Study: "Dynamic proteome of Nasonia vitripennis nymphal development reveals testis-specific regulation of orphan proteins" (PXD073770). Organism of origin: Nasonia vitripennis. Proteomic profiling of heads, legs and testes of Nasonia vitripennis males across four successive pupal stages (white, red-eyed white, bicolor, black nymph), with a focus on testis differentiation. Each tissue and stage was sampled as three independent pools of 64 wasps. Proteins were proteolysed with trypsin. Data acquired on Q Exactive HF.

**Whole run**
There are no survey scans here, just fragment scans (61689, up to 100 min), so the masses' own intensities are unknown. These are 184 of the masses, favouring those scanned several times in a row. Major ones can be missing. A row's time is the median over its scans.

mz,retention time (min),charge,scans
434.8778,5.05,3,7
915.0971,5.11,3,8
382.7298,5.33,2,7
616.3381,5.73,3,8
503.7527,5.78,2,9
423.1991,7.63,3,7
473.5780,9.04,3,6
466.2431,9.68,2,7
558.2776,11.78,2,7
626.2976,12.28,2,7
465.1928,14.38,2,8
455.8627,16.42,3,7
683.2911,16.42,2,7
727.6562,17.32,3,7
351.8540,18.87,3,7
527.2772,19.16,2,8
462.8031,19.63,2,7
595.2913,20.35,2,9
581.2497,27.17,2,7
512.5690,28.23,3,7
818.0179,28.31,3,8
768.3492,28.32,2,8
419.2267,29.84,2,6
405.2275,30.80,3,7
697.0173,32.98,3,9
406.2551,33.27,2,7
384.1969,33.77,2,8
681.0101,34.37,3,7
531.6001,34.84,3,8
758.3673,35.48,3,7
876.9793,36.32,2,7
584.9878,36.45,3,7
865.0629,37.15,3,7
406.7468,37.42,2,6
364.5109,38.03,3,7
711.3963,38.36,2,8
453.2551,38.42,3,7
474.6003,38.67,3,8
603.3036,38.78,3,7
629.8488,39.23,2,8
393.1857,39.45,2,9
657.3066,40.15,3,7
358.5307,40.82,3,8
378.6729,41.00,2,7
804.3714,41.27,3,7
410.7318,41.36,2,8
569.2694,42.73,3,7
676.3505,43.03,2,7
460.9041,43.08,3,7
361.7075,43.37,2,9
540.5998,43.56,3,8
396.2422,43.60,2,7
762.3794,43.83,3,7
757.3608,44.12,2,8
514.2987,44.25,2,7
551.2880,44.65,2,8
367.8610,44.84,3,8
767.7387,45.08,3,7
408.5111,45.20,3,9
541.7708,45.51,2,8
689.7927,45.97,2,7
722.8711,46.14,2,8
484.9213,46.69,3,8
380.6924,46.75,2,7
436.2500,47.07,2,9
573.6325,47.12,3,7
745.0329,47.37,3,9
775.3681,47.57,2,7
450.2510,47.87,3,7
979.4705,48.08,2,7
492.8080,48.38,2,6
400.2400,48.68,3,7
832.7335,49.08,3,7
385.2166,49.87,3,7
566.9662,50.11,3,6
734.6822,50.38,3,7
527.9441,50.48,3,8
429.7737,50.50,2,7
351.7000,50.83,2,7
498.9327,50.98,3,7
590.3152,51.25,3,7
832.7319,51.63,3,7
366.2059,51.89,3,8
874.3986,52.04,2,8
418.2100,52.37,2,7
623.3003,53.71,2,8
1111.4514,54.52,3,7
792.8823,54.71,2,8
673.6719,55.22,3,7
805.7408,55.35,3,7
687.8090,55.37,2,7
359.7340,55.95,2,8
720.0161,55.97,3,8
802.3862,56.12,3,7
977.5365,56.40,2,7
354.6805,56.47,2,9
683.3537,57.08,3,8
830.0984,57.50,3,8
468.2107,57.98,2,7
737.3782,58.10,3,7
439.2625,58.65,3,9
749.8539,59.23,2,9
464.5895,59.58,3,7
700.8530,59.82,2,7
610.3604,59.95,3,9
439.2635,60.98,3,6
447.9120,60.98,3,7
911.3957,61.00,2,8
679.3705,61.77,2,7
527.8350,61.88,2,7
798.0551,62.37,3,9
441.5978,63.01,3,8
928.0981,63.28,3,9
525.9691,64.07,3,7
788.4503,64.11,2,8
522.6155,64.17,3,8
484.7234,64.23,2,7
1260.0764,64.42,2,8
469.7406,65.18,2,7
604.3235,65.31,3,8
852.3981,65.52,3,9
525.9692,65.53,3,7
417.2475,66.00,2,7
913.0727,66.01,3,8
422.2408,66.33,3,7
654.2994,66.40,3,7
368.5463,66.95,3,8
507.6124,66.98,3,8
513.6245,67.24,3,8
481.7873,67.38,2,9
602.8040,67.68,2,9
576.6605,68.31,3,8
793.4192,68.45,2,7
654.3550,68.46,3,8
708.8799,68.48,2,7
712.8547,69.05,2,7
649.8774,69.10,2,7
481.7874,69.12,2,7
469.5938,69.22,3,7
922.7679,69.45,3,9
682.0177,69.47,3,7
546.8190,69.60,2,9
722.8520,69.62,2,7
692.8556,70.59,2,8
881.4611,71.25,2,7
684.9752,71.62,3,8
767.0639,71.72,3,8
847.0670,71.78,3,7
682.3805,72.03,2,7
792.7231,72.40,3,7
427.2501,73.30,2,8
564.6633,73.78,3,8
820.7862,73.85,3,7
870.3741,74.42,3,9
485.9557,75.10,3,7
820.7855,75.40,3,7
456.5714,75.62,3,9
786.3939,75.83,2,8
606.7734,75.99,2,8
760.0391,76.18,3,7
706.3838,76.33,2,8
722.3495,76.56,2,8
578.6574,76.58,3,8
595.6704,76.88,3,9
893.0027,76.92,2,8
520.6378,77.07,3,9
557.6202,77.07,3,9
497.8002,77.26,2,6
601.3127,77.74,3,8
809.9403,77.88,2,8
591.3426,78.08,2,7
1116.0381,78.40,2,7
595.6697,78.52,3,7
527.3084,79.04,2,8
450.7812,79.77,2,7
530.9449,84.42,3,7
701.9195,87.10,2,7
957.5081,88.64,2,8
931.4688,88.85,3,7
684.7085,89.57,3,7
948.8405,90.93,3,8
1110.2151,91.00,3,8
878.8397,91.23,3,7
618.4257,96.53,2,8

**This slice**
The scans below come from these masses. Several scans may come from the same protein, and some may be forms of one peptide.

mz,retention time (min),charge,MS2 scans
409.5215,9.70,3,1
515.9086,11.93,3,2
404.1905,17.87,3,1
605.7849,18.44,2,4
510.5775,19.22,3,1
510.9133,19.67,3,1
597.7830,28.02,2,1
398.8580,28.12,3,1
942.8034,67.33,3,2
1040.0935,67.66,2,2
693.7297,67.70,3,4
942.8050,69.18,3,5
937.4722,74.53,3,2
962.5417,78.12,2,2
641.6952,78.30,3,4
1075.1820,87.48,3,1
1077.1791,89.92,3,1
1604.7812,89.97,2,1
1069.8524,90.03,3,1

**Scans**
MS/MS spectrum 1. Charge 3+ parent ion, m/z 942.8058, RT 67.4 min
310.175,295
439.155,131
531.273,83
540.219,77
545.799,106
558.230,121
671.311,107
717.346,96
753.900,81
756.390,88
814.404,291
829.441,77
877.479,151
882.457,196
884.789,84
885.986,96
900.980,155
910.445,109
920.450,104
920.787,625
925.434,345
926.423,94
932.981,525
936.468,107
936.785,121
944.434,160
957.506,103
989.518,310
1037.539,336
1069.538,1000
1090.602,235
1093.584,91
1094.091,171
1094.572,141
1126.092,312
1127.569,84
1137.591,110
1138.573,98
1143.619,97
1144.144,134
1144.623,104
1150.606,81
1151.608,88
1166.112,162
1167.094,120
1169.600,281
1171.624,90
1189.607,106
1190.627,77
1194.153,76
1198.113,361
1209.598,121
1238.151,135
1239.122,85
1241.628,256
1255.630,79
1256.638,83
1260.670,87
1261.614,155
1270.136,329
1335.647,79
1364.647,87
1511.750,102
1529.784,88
Best hit: VGMGSGSIC(cam)ITQEVM(ox)AVGRPQATAVYK, probability 99%
Protein: Inosine-5'-monophosphate dehydrogenase (A0A7M7T9R4)
Assignments:
310.175  y2
545.799  y10²⁺
558.230  b7-H2O
671.311  b8-H2O
753.900  y14²⁺
877.479  y8
882.457  y16²⁺
900.980  y17-CH4SO²⁺
932.981  y17²⁺
936.785  precursor-H2O³⁺
944.434  b10-H2O
989.518  y18²⁺
1037.539  y19-CH4SO²⁺
1069.538  y19²⁺
1090.602  y10
1126.092  y20²⁺
1137.591  y21-CH4SO²⁺
1166.112  y22-CH4SO²⁺
1169.600  y21²⁺
1189.607  y22-NH3²⁺
1198.113  y22²⁺
1209.598  b24²⁺
1241.628  y23²⁺
1261.614  y24-NH3²⁺
1270.136  y24²⁺
1335.647  y25²⁺

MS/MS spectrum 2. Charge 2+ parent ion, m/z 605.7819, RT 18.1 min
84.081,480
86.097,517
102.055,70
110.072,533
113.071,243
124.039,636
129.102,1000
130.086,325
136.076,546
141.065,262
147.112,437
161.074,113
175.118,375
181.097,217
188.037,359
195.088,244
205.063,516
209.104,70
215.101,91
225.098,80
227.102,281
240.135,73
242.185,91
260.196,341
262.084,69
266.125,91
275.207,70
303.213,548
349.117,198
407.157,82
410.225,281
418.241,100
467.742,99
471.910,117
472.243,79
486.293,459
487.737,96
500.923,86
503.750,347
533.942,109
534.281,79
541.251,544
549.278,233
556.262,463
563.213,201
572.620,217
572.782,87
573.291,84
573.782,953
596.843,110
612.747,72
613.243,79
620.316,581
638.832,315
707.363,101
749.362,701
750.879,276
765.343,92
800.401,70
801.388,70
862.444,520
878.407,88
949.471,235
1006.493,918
Best hit: GM(ox)GSIEAMDRK, probability 99%
Protein: Inosine-5'-monophosphate dehydrogenase (A0A7M7T9R4)
Assignments:
84.081  imm. K-NH3
86.097  imm. L/I
102.055  imm. E
129.102  y1-H2O
130.086  y1-NH3
141.065  b2-CH4SO
147.112  y1
205.063  b2
262.084  b3
303.213  y2
349.117  b4
418.241  y3
503.750  y9²⁺
549.278  y4
573.782  precursor-CH4SO²⁺
620.316  y5
749.362  y6
862.444  y7
949.471  y8
1006.493  y9

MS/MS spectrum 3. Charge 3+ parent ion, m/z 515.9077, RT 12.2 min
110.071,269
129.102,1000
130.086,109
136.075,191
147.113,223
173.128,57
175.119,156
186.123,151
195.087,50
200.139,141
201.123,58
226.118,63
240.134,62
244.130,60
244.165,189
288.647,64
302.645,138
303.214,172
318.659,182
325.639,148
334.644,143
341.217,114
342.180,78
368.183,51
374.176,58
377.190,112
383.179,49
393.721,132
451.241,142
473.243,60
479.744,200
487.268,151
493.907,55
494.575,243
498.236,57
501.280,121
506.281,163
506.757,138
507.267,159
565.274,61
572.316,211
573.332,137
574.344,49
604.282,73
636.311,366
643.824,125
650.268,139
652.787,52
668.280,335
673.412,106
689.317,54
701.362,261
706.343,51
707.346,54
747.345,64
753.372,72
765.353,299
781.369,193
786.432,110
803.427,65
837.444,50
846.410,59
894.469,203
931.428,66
Best hit: YRGM(ox)GSIEAM(ox)DRK, probability 99%
Protein: Inosine-5'-monophosphate dehydrogenase (A0A7M7T9R4)
Assignments:
129.102  y1-H2O
130.086  y1-NH3
136.075  imm. Y
147.113  y1
303.214  y2
318.659  y5²⁺
325.639  b6-H2O²⁺
334.644  b6²⁺
374.176  y6-H2O²⁺
377.190  b3
383.179  y6²⁺
494.575  precursor-CH4SO³⁺
501.280  y4-CH4SO
565.274  y4
572.316  y5-CH4SO
604.282  b6-CH4SO
636.311  y5
650.268  b6-H2O
668.280  b6
747.345  y6-H2O
753.372  a7
765.353  y6
781.369  b7
846.410  b8-CH4SO

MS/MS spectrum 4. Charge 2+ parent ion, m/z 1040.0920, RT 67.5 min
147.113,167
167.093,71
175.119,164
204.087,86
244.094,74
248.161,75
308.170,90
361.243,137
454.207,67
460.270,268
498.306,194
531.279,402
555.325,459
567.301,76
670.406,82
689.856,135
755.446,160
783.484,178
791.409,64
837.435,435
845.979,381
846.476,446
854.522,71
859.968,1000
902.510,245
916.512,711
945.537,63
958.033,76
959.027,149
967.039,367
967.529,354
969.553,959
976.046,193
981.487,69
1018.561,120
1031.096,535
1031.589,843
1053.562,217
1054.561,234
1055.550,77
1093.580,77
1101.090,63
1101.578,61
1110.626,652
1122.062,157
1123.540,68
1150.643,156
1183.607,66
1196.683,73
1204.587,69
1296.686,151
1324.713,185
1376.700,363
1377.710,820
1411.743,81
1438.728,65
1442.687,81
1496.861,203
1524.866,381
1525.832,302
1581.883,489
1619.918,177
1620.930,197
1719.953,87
Best hit: RFGVPIIADGGIQSIGHITK, probability 99%
Protein: Inosine-5'-monophosphate dehydrogenase (A0A7M7T9R4)
Assignments:
147.113  y1
244.094  int ADG
248.161  y2
308.170  int IGH
361.243  y3
460.270  b4
498.306  y4
555.325  y5
670.406  b6
755.446  y7
783.484  b7
854.522  b8
859.968  b17²⁺
916.512  b18²⁺
958.033  b19-H2O²⁺
967.039  b19²⁺
969.553  b9
1031.096  precursor-H2O²⁺
1031.589  precursor-NH3²⁺
1093.580  y11-NH3
1110.626  y11
1196.683  b12
1296.686  y13
1324.713  b13
1496.861  a15
1524.866  b15
1581.883  b16
1619.918  y16
1620.930  y16+i

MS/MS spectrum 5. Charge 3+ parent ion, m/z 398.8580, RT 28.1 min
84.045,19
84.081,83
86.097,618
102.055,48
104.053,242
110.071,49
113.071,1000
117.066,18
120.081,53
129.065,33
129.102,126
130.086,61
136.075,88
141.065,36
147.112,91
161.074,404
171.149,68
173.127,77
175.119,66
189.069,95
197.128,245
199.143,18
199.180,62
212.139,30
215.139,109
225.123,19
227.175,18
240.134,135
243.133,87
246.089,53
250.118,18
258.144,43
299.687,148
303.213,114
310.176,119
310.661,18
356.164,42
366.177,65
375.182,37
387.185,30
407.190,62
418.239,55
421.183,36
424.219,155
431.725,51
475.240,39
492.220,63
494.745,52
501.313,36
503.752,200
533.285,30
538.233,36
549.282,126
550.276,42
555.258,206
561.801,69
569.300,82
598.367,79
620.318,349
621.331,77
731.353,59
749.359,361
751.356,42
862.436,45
Against scan 2, this peptide measures about 16.00 Da lighter. The peaks in common include that scan's y1, y2, y3, y4, y5, y6, y7 and y9²⁺. Moved by the same mass: scan 2's b2 to 189.069, b3 to 246.089.
Best hit: GMGSIEAMDRK, probability 99%
Protein: Inosine-5'-monophosphate dehydrogenase (A0A7M7T9R4)
Assignments:
84.045  imm. E-H2O
84.081  imm. K-NH3
86.097  imm. L/I
102.055  imm. E
104.053  imm. M
129.102  y1-H2O
130.086  y1-NH3
147.112  y1
161.074  a2
189.069  b2
215.139  int IE-CO
225.123  int IE-H2O
240.134  int GSI-H2O
243.133  int IE
246.089  b3
258.144  int GSI
303.213  y2
310.661  y5²⁺
366.177  y6-H2O²⁺
375.182  y6²⁺
387.185  int GSIE
418.239  y3
431.725  y7²⁺
475.240  y8²⁺
494.745  y9-H2O²⁺
503.752  y9²⁺
549.282  y4
620.318  y5
731.353  y6-H2O
749.359  y6
862.436  y7

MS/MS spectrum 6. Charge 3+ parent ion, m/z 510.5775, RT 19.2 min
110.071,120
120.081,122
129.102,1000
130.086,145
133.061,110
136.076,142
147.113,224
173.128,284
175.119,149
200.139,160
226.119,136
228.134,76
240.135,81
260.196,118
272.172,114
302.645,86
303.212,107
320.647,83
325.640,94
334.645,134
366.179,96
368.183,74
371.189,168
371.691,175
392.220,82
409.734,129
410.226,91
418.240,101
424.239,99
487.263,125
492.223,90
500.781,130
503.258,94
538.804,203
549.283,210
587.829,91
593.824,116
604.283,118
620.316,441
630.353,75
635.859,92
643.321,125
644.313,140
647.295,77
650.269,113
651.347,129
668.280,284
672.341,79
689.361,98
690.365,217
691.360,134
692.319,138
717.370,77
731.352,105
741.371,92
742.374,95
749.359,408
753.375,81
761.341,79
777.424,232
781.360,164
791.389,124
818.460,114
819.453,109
Compared with scan 3, this peptide measures about 15.99 Da lighter. Shared peaks include that scan's b6, b6²⁺, b7, y1 and y2. Moved by the same mass: scan 3's y4 to 549.283, y5 to 620.316, y6 to 749.359.
Best hit: YRGM(ox)GSIEAMDRK, probability 99%
Protein: Inosine-5'-monophosphate dehydrogenase (A0A7M7T9R4)
Assignments:
129.102  y1-H2O
130.086  y1-NH3
136.076  imm. Y
147.113  y1
303.212  y2
325.640  b6-H2O²⁺
334.645  b6²⁺
366.179  y6-H2O²⁺
418.240  y3
549.283  y4
604.283  b6-CH4SO
620.316  y5
650.269  b6-H2O
668.280  b6
717.370  b7-CH4SO
731.352  y6-H2O
749.359  y6
781.360  b7

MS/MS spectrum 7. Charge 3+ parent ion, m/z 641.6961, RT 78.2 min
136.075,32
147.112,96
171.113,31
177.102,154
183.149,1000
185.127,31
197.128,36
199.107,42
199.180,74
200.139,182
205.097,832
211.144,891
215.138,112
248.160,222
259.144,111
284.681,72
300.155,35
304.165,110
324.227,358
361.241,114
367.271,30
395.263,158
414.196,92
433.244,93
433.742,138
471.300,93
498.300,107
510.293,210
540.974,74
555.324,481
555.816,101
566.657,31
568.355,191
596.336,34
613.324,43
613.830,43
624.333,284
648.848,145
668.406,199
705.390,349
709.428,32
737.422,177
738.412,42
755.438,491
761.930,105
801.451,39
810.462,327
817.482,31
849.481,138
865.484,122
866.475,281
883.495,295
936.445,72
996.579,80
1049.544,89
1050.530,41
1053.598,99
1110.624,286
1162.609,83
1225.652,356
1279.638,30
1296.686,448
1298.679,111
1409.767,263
Compared with scan 4, this peptide measures about 156.10 Da lighter. Shared peaks include that scan's y1, y2, y3, y4, y5, y7, y11 and y13. Moved by the same mass: scan 4's b4 to 304.165 (b3 here).
Best hit: FGVPIIADGGIQSIGHITK, probability 99%
Protein: Inosine-5'-monophosphate dehydrogenase (A0A7M7T9R4)
Assignments:
147.112  y1
171.113  int GI
177.102  a2
183.149  int PI-CO
185.127  int IA
197.128  int VP
205.097  b2
211.144  int PI
215.138  int IT
248.160  y2
300.155  int IAD
304.165  b3
324.227  int PII
361.241  y3
395.263  int PIIA
433.244  y8-H2O²⁺
433.742  y8-NH3²⁺
498.300  y4
510.293  int PIIAD
555.324  y5
555.816  y11²⁺
613.324  y12²⁺
613.830  y12²⁺+i
648.848  y13²⁺
668.406  y6
705.390  y14²⁺
737.422  y7-H2O
738.412  y7-NH3
755.438  y7
761.930  y15²⁺
801.451  y16-H2O²⁺
810.462  y16²⁺
865.484  y8-H2O
866.475  y8-NH3
883.495  y8
996.579  y9
1053.598  y10
1110.624  y11
1225.652  y12
1296.686  y13
1409.767  y14

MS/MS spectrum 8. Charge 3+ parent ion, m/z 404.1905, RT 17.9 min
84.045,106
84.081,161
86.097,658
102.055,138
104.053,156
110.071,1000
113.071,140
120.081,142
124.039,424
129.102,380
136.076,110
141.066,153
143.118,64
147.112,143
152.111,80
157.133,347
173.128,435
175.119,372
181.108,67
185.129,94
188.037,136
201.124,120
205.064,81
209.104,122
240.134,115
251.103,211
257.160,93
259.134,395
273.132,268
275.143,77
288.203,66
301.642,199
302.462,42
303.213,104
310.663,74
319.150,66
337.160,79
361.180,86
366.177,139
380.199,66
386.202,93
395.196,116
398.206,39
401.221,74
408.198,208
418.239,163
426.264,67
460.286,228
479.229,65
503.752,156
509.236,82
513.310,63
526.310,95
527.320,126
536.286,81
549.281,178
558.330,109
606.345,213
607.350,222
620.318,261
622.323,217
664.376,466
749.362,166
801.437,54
The same neutral mass as scan 2, in a different charge state and at about the same time. Shared peaks include that scan's b2, y1, y2, y3, y4, y5, y6 and y9²⁺.
Best hit: GM(ox)GSIEAMDRK, probability 99%
Protein: Inosine-5'-monophosphate dehydrogenase (A0A7M7T9R4)
Assignments:
84.045  imm. E-H2O
84.081  imm. K-NH3
86.097  imm. L/I
102.055  imm. E
104.053  imm. M
129.102  y1-H2O
141.066  b2-CH4SO
147.112  y1
152.111  y2²⁺
205.064  b2
275.143  y4²⁺
303.213  y2
310.663  y5²⁺
366.177  y6-H2O²⁺
398.206  b5-CH4SO
418.239  y3
503.752  y9²⁺
549.281  y4
620.318  y5
749.362  y6
Likely also present: HAQAHGFSVVR (3+), giving y1 175.119, b2 209.104, b3 337.160, b4 408.198, y4 460.286, y6 664.376, y7 801.437

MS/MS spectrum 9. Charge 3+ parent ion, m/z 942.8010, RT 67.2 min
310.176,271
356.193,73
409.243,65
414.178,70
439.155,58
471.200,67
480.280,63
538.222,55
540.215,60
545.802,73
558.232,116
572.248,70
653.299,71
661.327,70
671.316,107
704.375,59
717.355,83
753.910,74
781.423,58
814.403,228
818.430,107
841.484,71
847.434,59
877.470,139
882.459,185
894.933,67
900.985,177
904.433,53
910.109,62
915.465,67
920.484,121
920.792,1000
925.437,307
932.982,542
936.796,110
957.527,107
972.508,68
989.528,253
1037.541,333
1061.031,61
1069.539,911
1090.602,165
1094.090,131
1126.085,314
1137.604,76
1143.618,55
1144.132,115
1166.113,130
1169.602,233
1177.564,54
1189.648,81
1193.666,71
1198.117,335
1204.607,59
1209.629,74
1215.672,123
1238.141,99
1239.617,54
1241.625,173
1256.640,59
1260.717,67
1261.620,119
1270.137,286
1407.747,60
The same precursor as scan 1 and at about the same time. Shared peaks include scan 1's y17²⁺, y18²⁺, y19²⁺, y20²⁺, y21²⁺, y22²⁺, y23²⁺ and y24²⁺.
Best hit: VGMGSGSIC(cam)ITQEVM(ox)AVGRPQATAVYK, probability 99%
Protein: Inosine-5'-monophosphate dehydrogenase (A0A7M7T9R4)
Assignments:
310.176  y2
409.243  y3
414.178  b5-H2O
471.200  b6-H2O
480.280  y4
545.802  y10²⁺
558.232  b7-H2O
671.316  b8-H2O
704.375  y13²⁺
753.910  y14²⁺
818.430  y15²⁺
877.470  y8
882.459  y16²⁺
900.985  y17-CH4SO²⁺
932.982  y17²⁺
936.796  precursor-H2O³⁺
957.527  y18-CH4SO²⁺
989.528  y18²⁺
1037.541  y19-CH4SO²⁺
1061.031  y19-NH3²⁺
1069.539  y19²⁺
1090.602  y10
1094.090  y20-CH4SO²⁺
1126.085  y20²⁺
1137.604  y21-CH4SO²⁺
1166.113  y22-CH4SO²⁺
1169.602  y21²⁺
1198.117  y22²⁺
1209.629  y23-CH4SO²⁺
1238.141  y24-CH4SO²⁺
1241.625  y23²⁺
1260.717  y12
1261.620  y24-NH3²⁺
1270.137  y24²⁺
1407.747  y13

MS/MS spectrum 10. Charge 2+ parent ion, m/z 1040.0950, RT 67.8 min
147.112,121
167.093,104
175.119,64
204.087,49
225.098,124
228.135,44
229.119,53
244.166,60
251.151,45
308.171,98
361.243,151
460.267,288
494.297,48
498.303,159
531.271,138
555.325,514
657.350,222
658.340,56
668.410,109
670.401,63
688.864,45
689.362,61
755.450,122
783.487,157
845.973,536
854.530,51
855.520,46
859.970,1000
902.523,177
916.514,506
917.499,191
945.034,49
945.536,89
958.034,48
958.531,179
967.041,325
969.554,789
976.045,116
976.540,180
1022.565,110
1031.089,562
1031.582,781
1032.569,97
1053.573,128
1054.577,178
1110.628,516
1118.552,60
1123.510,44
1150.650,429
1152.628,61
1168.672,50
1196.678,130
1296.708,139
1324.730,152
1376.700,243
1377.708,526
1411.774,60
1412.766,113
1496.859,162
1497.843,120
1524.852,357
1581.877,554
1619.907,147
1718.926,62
The same precursor as scan 4 and at about the same time. Recurring here: that scan's y1, y3, y4, y5, y7, y11, y13 and y16.
Best hit: RFGVPIIADGGIQSIGHITK, probability 90%
Protein: Inosine-5'-monophosphate dehydrogenase (A0A7M7T9R4)
Assignments:
147.112  y1
228.135  int GGI
251.151  int HI
308.171  int IGH
361.243  y3
460.267  b4
498.303  y4
555.325  y5
668.410  y6
670.401  b6
755.450  y7
783.487  b7
854.530  b8
859.970  b17²⁺
916.514  b18²⁺
958.034  b19-H2O²⁺
958.531  b19-NH3²⁺
967.041  b19²⁺
969.554  b9
1031.089  precursor-H2O²⁺
1031.582  precursor-NH3²⁺
1110.628  y11
1196.678  b12
1296.708  y13
1324.730  b13
1411.774  b14
1496.859  a15
1524.852  b15
1581.877  b16
1619.907  y16
1718.926  b17

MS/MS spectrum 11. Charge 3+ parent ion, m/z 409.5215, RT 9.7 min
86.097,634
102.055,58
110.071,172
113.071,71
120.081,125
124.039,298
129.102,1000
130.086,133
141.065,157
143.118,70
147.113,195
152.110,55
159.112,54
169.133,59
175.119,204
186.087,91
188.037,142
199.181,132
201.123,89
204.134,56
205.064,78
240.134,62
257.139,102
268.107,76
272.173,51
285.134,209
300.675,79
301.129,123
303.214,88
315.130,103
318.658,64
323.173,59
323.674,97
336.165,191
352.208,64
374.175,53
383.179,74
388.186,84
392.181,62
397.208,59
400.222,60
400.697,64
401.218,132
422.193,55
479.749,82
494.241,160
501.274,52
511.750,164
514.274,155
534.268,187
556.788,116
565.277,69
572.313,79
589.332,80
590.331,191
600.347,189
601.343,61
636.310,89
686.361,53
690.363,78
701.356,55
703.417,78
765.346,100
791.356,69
Against scan 8, this peptide measures about 15.99 Da heavier. Shared peaks include that scan's b2, y1, y2 and y2²⁺. Shifted by that mass, divided by the ion's charge: that scan's y4 to 565.277, y5 to 636.310, y5²⁺ to 318.658, y6 to 765.346, y9²⁺ to 511.750.
Best hit: GM(ox)GSIEAM(ox)DRK, probability 99%
Protein: Inosine-5'-monophosphate dehydrogenase (A0A7M7T9R4)
Assignments:
86.097  imm. L/I
102.055  imm. E
129.102  y1-H2O
130.086  y1-NH3
141.065  b2-CH4SO
147.113  y1
152.110  y2²⁺
205.064  b2
303.214  y2
318.658  y5²⁺
374.175  y6-H2O²⁺
383.179  y6²⁺
388.186  precursor-CH4SO³⁺
401.218  y3-NH3
479.749  y9-CH4SO²⁺
501.274  y4-CH4SO
511.750  y9²⁺
565.277  y4
572.313  y5-CH4SO
636.310  y5
701.356  y6-CH4SO
765.346  y6

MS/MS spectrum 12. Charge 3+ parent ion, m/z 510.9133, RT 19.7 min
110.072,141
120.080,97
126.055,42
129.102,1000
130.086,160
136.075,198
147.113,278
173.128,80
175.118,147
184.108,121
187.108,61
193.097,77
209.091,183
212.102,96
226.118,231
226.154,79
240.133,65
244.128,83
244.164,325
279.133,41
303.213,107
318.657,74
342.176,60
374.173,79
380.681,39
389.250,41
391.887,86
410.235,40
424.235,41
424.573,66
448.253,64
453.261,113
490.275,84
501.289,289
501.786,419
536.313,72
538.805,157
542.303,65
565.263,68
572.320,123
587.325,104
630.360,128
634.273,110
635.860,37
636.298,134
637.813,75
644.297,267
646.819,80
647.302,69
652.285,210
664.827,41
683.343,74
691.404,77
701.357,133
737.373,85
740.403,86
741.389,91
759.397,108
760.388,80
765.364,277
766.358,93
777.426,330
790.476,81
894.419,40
Best hit: YRGMGSIEAM(ox)DRK selected as M+1, probability 99%
Protein: Inosine-5'-monophosphate dehydrogenase (A0A7M7T9R4)
Assignments:
129.102  y1-H2O
130.086  y1-NH3
136.075  imm. Y
147.113  y1
303.213  y2
318.657  y5²⁺
374.173  y6-H2O²⁺
565.263  b5
634.273  b6-H2O
652.285  b6
701.357  y6-CH4SO
737.373  a7
765.364  b7
894.419  b8

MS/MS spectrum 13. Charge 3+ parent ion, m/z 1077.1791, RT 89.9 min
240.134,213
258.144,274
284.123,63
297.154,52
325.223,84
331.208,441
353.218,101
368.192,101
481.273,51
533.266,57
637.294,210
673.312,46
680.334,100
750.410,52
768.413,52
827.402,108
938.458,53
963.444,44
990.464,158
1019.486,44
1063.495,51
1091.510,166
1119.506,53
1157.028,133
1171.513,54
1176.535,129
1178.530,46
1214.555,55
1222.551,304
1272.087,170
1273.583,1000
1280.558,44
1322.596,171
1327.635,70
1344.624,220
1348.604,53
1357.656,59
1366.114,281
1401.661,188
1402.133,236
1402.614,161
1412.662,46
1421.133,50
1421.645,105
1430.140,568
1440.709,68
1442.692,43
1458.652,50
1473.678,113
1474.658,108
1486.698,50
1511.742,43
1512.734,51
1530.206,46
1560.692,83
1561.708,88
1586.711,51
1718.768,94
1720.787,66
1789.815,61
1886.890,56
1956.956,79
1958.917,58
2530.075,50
Best hit: no reliable match

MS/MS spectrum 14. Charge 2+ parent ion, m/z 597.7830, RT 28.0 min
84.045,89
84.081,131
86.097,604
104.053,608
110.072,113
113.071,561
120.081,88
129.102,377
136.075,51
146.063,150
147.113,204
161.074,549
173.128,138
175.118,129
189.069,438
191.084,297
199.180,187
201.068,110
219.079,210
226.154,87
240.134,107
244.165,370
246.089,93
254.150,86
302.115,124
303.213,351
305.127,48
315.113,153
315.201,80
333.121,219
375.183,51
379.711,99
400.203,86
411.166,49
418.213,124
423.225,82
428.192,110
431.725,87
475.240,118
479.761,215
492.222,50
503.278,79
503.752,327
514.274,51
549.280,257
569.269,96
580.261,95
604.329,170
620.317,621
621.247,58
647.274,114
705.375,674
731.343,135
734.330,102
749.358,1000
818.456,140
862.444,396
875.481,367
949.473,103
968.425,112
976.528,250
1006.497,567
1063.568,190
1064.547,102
The same neutral mass as scan 5, at another charge and at about the same time. Shared peaks include scan 5's y4, y5, y6, y6²⁺, y7, y7²⁺, y8²⁺ and y9²⁺.
Best hit: GMGSIEAMDRK, probability 99%
Protein: Inosine-5'-monophosphate dehydrogenase (A0A7M7T9R4)
Assignments:
84.045  imm. E-H2O
84.081  imm. K-NH3
86.097  imm. L/I
104.053  imm. M
129.102  y1-H2O
147.113  y1
161.074  a2
189.069  b2
246.089  b3
303.213  y2
305.127  a4
315.113  b4-H2O
333.121  b4
375.183  y6²⁺
428.192  b5-H2O
431.725  y7²⁺
475.240  y8²⁺
503.752  y9²⁺
549.280  y4
569.269  y10²⁺
620.317  y5
731.343  y6-H2O
749.358  y6
862.444  y7
949.473  y8
1006.497  y9
Likely also present: MSTGLTTSTAPK (2+), giving b2 219.079, y2 244.165, y3 315.201, y5 503.278, y6 604.329, y7 705.375, y8 818.456, y9 875.481, y10 976.528

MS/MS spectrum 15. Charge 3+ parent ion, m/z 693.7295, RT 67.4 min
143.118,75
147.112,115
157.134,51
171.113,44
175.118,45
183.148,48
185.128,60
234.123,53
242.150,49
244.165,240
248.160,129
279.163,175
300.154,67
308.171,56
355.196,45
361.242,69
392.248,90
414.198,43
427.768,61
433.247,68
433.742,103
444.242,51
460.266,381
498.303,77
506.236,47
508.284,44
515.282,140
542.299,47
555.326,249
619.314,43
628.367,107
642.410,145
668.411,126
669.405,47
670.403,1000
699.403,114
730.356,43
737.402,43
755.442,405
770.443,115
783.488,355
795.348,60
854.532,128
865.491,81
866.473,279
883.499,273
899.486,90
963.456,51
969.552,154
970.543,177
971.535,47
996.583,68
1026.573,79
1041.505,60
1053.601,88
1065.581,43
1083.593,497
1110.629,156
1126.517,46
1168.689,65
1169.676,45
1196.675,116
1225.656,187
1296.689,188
Same neutral mass as scan 4, at another charge and at about the same time. The peaks in common include scan 4's y1, y2, y3, y4, y5, y7, y11 and y13.
Best hit: RFGVPIIADGGIQSIGHITK, probability 99%
Protein: Inosine-5'-monophosphate dehydrogenase (A0A7M7T9R4)
Assignments:
143.118  int GI-CO
147.112  y1
157.134  int IA-CO
171.113  int GI
185.128  int IA
242.150  int IQ
248.160  y2
279.163  b5²⁺
300.154  int IAD
308.171  int IGH
361.242  y3
392.248  b7²⁺
427.768  b8²⁺
433.247  y8-H2O²⁺
433.742  y8-NH3²⁺
460.266  b4
498.303  y4
542.299  b11²⁺
555.326  y5
642.410  a6
668.411  y6
670.403  b6
755.442  y7
783.488  b7
854.532  b8
865.491  y8-H2O
866.473  y8-NH3
883.499  y8
969.552  b9
996.583  y9
1026.573  b10
1053.601  y10
1065.581  b11-H2O
1083.593  b11
1110.629  y11
1168.689  a12
1196.675  b12
1225.656  y12
1296.689  y13
Likely also present: EKEPAEELDAAEAALAAEPK (3+), giving y2 244.165, y4 444.242, y5 515.282, y6 628.367, y7 699.403, y8 770.443, y9 899.486

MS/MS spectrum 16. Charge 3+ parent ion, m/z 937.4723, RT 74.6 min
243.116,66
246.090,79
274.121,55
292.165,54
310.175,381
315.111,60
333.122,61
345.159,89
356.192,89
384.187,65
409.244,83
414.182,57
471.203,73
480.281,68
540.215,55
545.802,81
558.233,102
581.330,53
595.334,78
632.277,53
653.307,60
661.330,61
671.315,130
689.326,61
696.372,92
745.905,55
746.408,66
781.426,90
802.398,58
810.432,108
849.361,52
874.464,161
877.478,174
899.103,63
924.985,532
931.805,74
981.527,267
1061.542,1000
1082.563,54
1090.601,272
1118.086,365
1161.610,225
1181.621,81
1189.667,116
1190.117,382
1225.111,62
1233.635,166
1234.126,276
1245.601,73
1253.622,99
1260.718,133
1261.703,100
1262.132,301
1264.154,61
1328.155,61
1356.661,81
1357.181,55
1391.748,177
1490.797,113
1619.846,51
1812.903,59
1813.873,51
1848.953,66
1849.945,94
Relative to scan 9, this peptide measures about 15.99 Da lighter. The peaks in common include that scan's y2, y3, y4, y8, y10, y10²⁺ and y12. Shifted by that mass, divided by the ion's charge: that scan's y13 to 1391.748, y13²⁺ to 696.372, y14²⁺ to 745.905, y15²⁺ to 810.432, y16²⁺ to 874.464.
Best hit: VGMGSGSIC(cam)ITQEVMAVGRPQATAVYK, probability 99%
Protein: Inosine-5'-monophosphate dehydrogenase (A0A7M7T9R4)
Assignments:
246.090  int GMG
274.121  int IC(cam)
292.165  y2-H2O
310.175  y2
333.122  int GMGS
345.159  b4
409.244  y3
414.182  b5-H2O
471.203  b6-H2O
480.281  y4
545.802  y10²⁺
558.233  b7-H2O
581.330  y5
595.334  y11²⁺
661.330  a8
671.315  b8-H2O
689.326  b8
696.372  y13²⁺
745.905  y14²⁺
746.408  y14²⁺+i
810.432  y15²⁺
849.361  b9
874.464  y16²⁺
877.478  y8
924.985  y17²⁺
931.805  precursor-NH3³⁺
981.527  y18²⁺
1061.542  y19²⁺
1090.601  y10
1118.086  y20²⁺
1161.610  y21²⁺
1189.667  y11
1190.117  y22²⁺
1225.111  y23-NH3²⁺
1233.635  y23²⁺
1234.126  y23²⁺+i
1253.622  y24-NH3²⁺
1260.718  y12
1262.132  y24²⁺
1391.748  y13
1490.797  y14
1619.846  y15
1848.953  y17
1849.945  y17+i

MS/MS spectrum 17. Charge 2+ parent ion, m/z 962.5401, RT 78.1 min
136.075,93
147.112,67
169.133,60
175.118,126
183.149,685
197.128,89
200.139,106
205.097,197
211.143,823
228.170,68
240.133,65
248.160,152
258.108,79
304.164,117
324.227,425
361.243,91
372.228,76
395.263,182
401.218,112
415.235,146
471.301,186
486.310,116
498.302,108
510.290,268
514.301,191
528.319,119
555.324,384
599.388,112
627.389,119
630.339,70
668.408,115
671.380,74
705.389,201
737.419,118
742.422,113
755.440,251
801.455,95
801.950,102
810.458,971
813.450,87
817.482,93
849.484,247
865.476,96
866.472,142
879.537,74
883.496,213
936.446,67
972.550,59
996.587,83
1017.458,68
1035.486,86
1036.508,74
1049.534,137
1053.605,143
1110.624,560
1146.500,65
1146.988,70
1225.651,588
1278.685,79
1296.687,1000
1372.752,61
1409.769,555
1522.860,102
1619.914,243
Best hit: FGVPIIADGGIQSIGHITK selected as M+1, probability 99%
Protein: Inosine-5'-monophosphate dehydrogenase (A0A7M7T9R4)
Assignments:
147.112  y1
169.133  int VP-CO
183.149  int PI-CO
197.128  int VP
205.097  b2
211.143  int PI
248.160  y2
304.164  b3
324.227  int PII
361.243  y3
395.263  int PIIA
401.218  b4
486.310  a5
498.302  y4
510.290  int PIIAD
514.301  b5
555.324  y5
599.388  a6
627.389  b6
668.408  y6
705.389  y14²⁺
755.440  y7
801.455  y16-H2O²⁺
801.950  y16-NH3²⁺
810.458  y16²⁺
813.450  b8
866.472  y8-NH3
883.496  y8
996.587  y9
1053.605  y10
1110.624  y11
1225.651  y12
1278.685  y13-H2O
1296.687  y13
1409.769  y14
1522.860  y15
1619.914  y16

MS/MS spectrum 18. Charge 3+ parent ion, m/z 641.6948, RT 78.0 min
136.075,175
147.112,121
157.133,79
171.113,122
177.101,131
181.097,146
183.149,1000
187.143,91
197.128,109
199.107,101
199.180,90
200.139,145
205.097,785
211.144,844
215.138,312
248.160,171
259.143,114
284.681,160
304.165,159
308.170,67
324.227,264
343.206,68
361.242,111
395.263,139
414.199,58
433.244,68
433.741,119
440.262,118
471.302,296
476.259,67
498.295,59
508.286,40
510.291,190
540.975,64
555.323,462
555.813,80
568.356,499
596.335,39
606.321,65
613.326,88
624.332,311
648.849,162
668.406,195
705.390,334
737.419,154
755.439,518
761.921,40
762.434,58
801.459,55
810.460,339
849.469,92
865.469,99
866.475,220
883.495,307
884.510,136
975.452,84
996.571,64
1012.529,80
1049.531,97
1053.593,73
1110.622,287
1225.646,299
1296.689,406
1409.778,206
Same precursor as scan 7 and at about the same time. Recurring here: that scan's y12, y12²⁺, y13, y13²⁺, y14, y14²⁺, y15²⁺ and y16²⁺.
Best hit: FGVPIIADGGIQSIGHITK, probability 99%
Protein: Inosine-5'-monophosphate dehydrogenase (A0A7M7T9R4)
Assignments:
147.112  y1
171.113  int GI
177.101  a2
183.149  int PI-CO
187.143  int IT-CO
197.128  int VP
205.097  b2
211.144  int PI
215.138  int IT
248.160  y2
304.165  b3
308.170  int IGH
324.227  int PII
361.242  y3
395.263  int PIIA
433.244  y8-H2O²⁺
433.741  y8-NH3²⁺
498.295  y4
510.291  int PIIAD
555.323  y5
555.813  y11²⁺
613.326  y12²⁺
648.849  y13²⁺
668.406  y6
705.390  y14²⁺
737.419  y7-H2O
755.439  y7
761.921  y15²⁺
801.459  y16-H2O²⁺
810.460  y16²⁺
866.475  y8-NH3
883.495  y8
996.571  y9
1053.593  y10
1110.622  y11
1225.646  y12
1296.689  y13
1409.778  y14

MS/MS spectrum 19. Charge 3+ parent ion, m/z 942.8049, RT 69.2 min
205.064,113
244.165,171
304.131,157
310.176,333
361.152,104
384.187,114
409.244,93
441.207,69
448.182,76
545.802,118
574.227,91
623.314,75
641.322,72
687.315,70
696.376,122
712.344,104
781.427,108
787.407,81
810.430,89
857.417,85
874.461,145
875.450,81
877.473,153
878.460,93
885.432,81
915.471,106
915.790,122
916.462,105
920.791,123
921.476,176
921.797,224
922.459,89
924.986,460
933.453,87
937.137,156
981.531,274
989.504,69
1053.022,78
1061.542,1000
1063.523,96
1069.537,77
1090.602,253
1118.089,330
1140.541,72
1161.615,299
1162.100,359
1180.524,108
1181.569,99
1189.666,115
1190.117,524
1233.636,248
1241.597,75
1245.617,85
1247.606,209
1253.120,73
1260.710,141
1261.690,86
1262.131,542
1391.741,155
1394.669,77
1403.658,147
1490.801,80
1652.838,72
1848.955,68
Same precursor as scan 1, but 2 min later. A modification may sit on another residue here, which would move the fragments between the two sites. The peaks in common include that scan's y2, y8, y10 and y10²⁺.
Best hit: VGM(ox)GSGSIC(cam)ITQEVMAVGRPQATAVYK, probability 99%
Protein: Inosine-5'-monophosphate dehydrogenase (A0A7M7T9R4)
Assignments:
205.064  int GM(ox)
304.131  b3
310.176  y2
361.152  b4
384.187  b5-CH4SO
409.244  y3
441.207  b6-CH4SO
448.182  b5
545.802  y10²⁺
574.227  b7-H2O
641.322  b8-CH4SO
687.315  b8-H2O
696.376  y13²⁺
810.430  y15²⁺
874.461  y16²⁺
877.473  y8
916.462  y17-NH3²⁺
924.986  y17²⁺
937.137  precursor-NH3³⁺
981.531  y18²⁺
1053.022  y19-NH3²⁺
1061.542  y19²⁺
1090.602  y10
1118.089  y20²⁺
1161.615  y21²⁺
1189.666  y11
1190.117  y22²⁺
1233.636  y23²⁺
1253.120  y24-H2O²⁺
1260.710  y12
1262.131  y24²⁺
1391.741  y13
1490.801  y14
1848.955  y17

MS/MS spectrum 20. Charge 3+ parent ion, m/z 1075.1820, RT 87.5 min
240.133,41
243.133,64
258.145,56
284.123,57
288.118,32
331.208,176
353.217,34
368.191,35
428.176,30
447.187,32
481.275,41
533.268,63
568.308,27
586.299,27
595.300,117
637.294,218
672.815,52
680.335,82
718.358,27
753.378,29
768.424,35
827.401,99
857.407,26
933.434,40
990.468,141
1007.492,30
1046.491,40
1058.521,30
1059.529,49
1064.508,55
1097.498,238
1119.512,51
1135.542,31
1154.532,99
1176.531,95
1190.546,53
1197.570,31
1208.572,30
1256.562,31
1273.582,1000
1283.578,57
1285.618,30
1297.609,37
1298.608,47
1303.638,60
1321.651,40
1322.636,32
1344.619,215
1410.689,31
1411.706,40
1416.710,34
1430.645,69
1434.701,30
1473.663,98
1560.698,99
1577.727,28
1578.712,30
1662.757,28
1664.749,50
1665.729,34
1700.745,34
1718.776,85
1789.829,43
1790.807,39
Best hit: GLSIGASTVM(ox)MGSLLAGTSEAPGEYFFSDGVR, probability 50%; or GLSIGASTVMM(ox)GSLLAGTSEAPGEYFFSDGVR, probability 45%
The fragments leave the site open.
Protein: Inosine-5'-monophosphate dehydrogenase (A0A7M7T9R4)
Assignments (first sequence):
240.133  b3-H2O
258.145  b3
284.123  int PGE
288.118  int SEA
331.208  y3
353.217  b4-H2O
447.187  int PGEY
481.275  b6-H2O
533.268  y5
568.308  b7-H2O
637.294  y11²⁺
672.815  y12²⁺
680.335  y6
768.424  b9-H2O
827.401  y7
990.468  y8
1046.491  b11-H2O
1064.508  b11
1119.512  y9
1176.531  y10
1190.546  b13-H2O
1208.572  b13
1256.562  y11-NH3
1273.582  y11
1303.638  b14-H2O
1321.651  b14
1344.619  y12
1416.710  b15-H2O
1473.663  y13
1560.698  y14
1700.745  y16-H2O
1718.776  y16

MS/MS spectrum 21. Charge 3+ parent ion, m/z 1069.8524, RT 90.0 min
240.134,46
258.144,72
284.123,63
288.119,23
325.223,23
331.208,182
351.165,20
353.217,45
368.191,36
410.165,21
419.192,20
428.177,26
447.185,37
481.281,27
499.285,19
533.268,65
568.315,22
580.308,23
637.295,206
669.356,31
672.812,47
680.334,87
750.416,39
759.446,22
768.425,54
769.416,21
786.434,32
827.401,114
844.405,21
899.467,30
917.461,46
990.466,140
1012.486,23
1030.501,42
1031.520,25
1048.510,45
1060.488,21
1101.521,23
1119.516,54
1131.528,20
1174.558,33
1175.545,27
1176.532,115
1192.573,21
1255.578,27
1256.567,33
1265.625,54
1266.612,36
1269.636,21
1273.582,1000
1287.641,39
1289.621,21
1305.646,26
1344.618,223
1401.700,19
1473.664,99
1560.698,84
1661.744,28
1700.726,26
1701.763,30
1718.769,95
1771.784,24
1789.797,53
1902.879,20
Best hit: GLSIGASTVMMGSLLAGTSEAPGEYFFSDGVR, probability 99%
Protein: Inosine-5'-monophosphate dehydrogenase (A0A7M7T9R4)
Assignments:
240.134  b3-H2O
258.144  b3
284.123  int PGE
288.119  int SEA
331.208  y3
353.217  b4-H2O
419.192  int STVM
447.185  int PGEY
481.281  b6-H2O
499.285  b6
533.268  y5
568.315  b7-H2O
637.295  y11²⁺
669.356  b8-H2O
672.812  y12²⁺
680.334  y6
768.425  b9-H2O
786.434  b9
827.401  y7
899.467  b10-H2O
990.466  y8
1030.501  b11-H2O
1048.510  b11
1119.516  y9
1174.558  b13-H2O
1176.532  y10
1192.573  b13
1255.578  y11-H2O
1256.567  y11-NH3
1273.582  y11
1287.641  b14-H2O
1305.646  b14
1344.618  y12
1473.664  y13
1560.698  y14
1661.744  y15
1718.769  y16
1771.784  y17-H2O
1789.797  y17
1902.879  y18

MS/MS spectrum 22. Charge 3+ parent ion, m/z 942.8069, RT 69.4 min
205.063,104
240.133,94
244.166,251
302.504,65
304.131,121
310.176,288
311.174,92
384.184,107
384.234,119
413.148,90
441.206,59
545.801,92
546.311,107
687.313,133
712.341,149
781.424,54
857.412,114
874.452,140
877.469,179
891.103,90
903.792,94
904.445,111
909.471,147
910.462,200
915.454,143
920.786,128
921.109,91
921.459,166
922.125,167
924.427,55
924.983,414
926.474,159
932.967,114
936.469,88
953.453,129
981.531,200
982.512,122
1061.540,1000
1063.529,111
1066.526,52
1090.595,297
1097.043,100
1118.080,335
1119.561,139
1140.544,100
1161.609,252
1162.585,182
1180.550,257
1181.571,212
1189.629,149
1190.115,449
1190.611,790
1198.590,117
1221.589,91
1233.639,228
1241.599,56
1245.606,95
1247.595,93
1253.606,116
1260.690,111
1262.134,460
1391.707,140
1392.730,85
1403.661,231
The same precursor as scan 1, but 2 min later. A modification may sit on another residue here, which would move the fragments between the two sites. Shared peaks include that scan's y2, y8, y10 and y10²⁺.
Best hit: VGM(ox)GSGSIC(cam)ITQEVMAVGRPQATAVYK, probability 99%
Protein: Inosine-5'-monophosphate dehydrogenase (A0A7M7T9R4)
Assignments:
205.063  int GM(ox)
240.133  b3-CH4SO
304.131  b3
310.176  y2
384.184  b5-CH4SO
384.234  int AVGR
441.206  b6-CH4SO
545.801  y10²⁺
687.313  b8-H2O
874.452  y16²⁺
877.469  y8
924.983  y17²⁺
981.531  y18²⁺
1061.540  y19²⁺
1090.595  y10
1118.080  y20²⁺
1161.609  y21²⁺
1190.115  y22²⁺
1190.611  y22²⁺+i
1233.639  y23²⁺
1253.606  y24-NH3²⁺
1260.690  y12
1262.134  y24²⁺

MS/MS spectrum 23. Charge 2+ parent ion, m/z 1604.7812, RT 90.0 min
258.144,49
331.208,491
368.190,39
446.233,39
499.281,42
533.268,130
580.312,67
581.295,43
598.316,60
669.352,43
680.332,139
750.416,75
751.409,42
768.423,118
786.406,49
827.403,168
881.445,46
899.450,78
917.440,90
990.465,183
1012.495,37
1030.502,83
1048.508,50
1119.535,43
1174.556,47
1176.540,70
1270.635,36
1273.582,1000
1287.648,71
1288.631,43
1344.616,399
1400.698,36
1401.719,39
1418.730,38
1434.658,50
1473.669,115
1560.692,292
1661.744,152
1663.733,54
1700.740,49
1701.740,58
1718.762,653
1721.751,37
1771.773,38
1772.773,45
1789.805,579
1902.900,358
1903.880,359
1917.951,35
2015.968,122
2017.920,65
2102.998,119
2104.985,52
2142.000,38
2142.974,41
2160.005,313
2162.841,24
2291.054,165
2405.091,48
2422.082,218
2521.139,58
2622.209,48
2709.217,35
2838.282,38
Best hit: GLSIGASTVMMGSLLAGTSEAPGEYFFSDGVR selected as M+1, probability 99%
Protein: Inosine-5'-monophosphate dehydrogenase (A0A7M7T9R4)
Assignments:
258.144  b3
331.208  y3
446.233  y4
499.281  b6
533.268  y5
669.352  b8-H2O
680.332  y6
768.423  b9-H2O
827.403  y7
899.450  b10-H2O
990.465  y8
1030.502  b11-H2O
1048.508  b11
1174.556  b13-H2O
1176.540  y10
1273.582  y11
1287.648  b14-H2O
1344.616  y12
1418.730  b15
1473.669  y13
1560.692  y14
1661.744  y15
1700.740  y16-H2O
1701.740  y16-NH3
1718.762  y16
1771.773  y17-H2O
1772.773  y17-NH3
1789.805  y17
1902.900  y18
2015.968  y19
2102.998  y20
2142.000  y21-H2O
2142.974  y21-NH3
2160.005  y21
2291.054  y22
2405.091  y23-NH3
2422.082  y23
2521.139  y24
2622.209  y25
2709.217  y26

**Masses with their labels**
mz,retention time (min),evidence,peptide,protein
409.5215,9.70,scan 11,GM(ox)GSIEAM(ox)DRK,Inosine-5'-monophosphate dehydrogenase (A0A7M7T9R4)
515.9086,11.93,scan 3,YRGM(ox)GSIEAM(ox)DRK,Inosine-5'-monophosphate dehydrogenase (A0A7M7T9R4)
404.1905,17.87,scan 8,GM(ox)GSIEAMDRK,Inosine-5'-monophosphate dehydrogenase (A0A7M7T9R4)
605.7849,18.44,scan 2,GM(ox)GSIEAMDRK,Inosine-5'-monophosphate dehydrogenase (A0A7M7T9R4)
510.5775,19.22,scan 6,YRGM(ox)GSIEAMDRK,Inosine-5'-monophosphate dehydrogenase (A0A7M7T9R4)
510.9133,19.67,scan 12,YRGMGSIEAM(ox)DRK selected as M+1,Inosine-5'-monophosphate dehydrogenase (A0A7M7T9R4)
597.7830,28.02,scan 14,GMGSIEAMDRK,Inosine-5'-monophosphate dehydrogenase (A0A7M7T9R4)
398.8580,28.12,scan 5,GMGSIEAMDRK,Inosine-5'-monophosphate dehydrogenase (A0A7M7T9R4)
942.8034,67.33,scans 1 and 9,VGMGSGSIC(cam)ITQEVM(ox)AVGRPQATAVYK,Inosine-5'-monophosphate dehydrogenase (A0A7M7T9R4)
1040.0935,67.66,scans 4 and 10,RFGVPIIADGGIQSIGHITK,Inosine-5'-monophosphate dehydrogenase (A0A7M7T9R4)
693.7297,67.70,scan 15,RFGVPIIADGGIQSIGHITK,Inosine-5'-monophosphate dehydrogenase (A0A7M7T9R4)
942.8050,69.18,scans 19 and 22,VGM(ox)GSGSIC(cam)ITQEVMAVGRPQATAVYK,Inosine-5'-monophosphate dehydrogenase (A0A7M7T9R4)
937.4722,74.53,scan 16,VGMGSGSIC(cam)ITQEVMAVGRPQATAVYK,Inosine-5'-monophosphate dehydrogenase (A0A7M7T9R4)
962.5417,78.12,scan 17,FGVPIIADGGIQSIGHITK selected as M+1,Inosine-5'-monophosphate dehydrogenase (A0A7M7T9R4)
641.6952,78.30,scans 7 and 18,FGVPIIADGGIQSIGHITK,Inosine-5'-monophosphate dehydrogenase (A0A7M7T9R4)
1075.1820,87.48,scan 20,GLSIGASTVM(ox)MGSLLAGTSEAPGEYFFSDGVR (site uncertain),Inosine-5'-monophosphate dehydrogenase (A0A7M7T9R4)
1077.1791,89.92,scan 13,no label,-
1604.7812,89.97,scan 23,GLSIGASTVMMGSLLAGTSEAPGEYFFSDGVR selected as M+1,Inosine-5'-monophosphate dehydrogenase (A0A7M7T9R4)
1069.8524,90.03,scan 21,GLSIGASTVMMGSLLAGTSEAPGEYFFSDGVR,Inosine-5'-monophosphate dehydrogenase (A0A7M7T9R4)

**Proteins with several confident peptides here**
- Scans 1, 2, 3, 4, 5, 6, 7, 8, 9, 10, 11, 12, 14, 15, 16, 17, 18, 19, 20, 21, 22 and 23: 6 peptides of Inosine-5'-monophosphate dehydrogenase (A0A7M7T9R4). These scans cover residues 329-355, 362-413 and 417-429 of its 524 residues.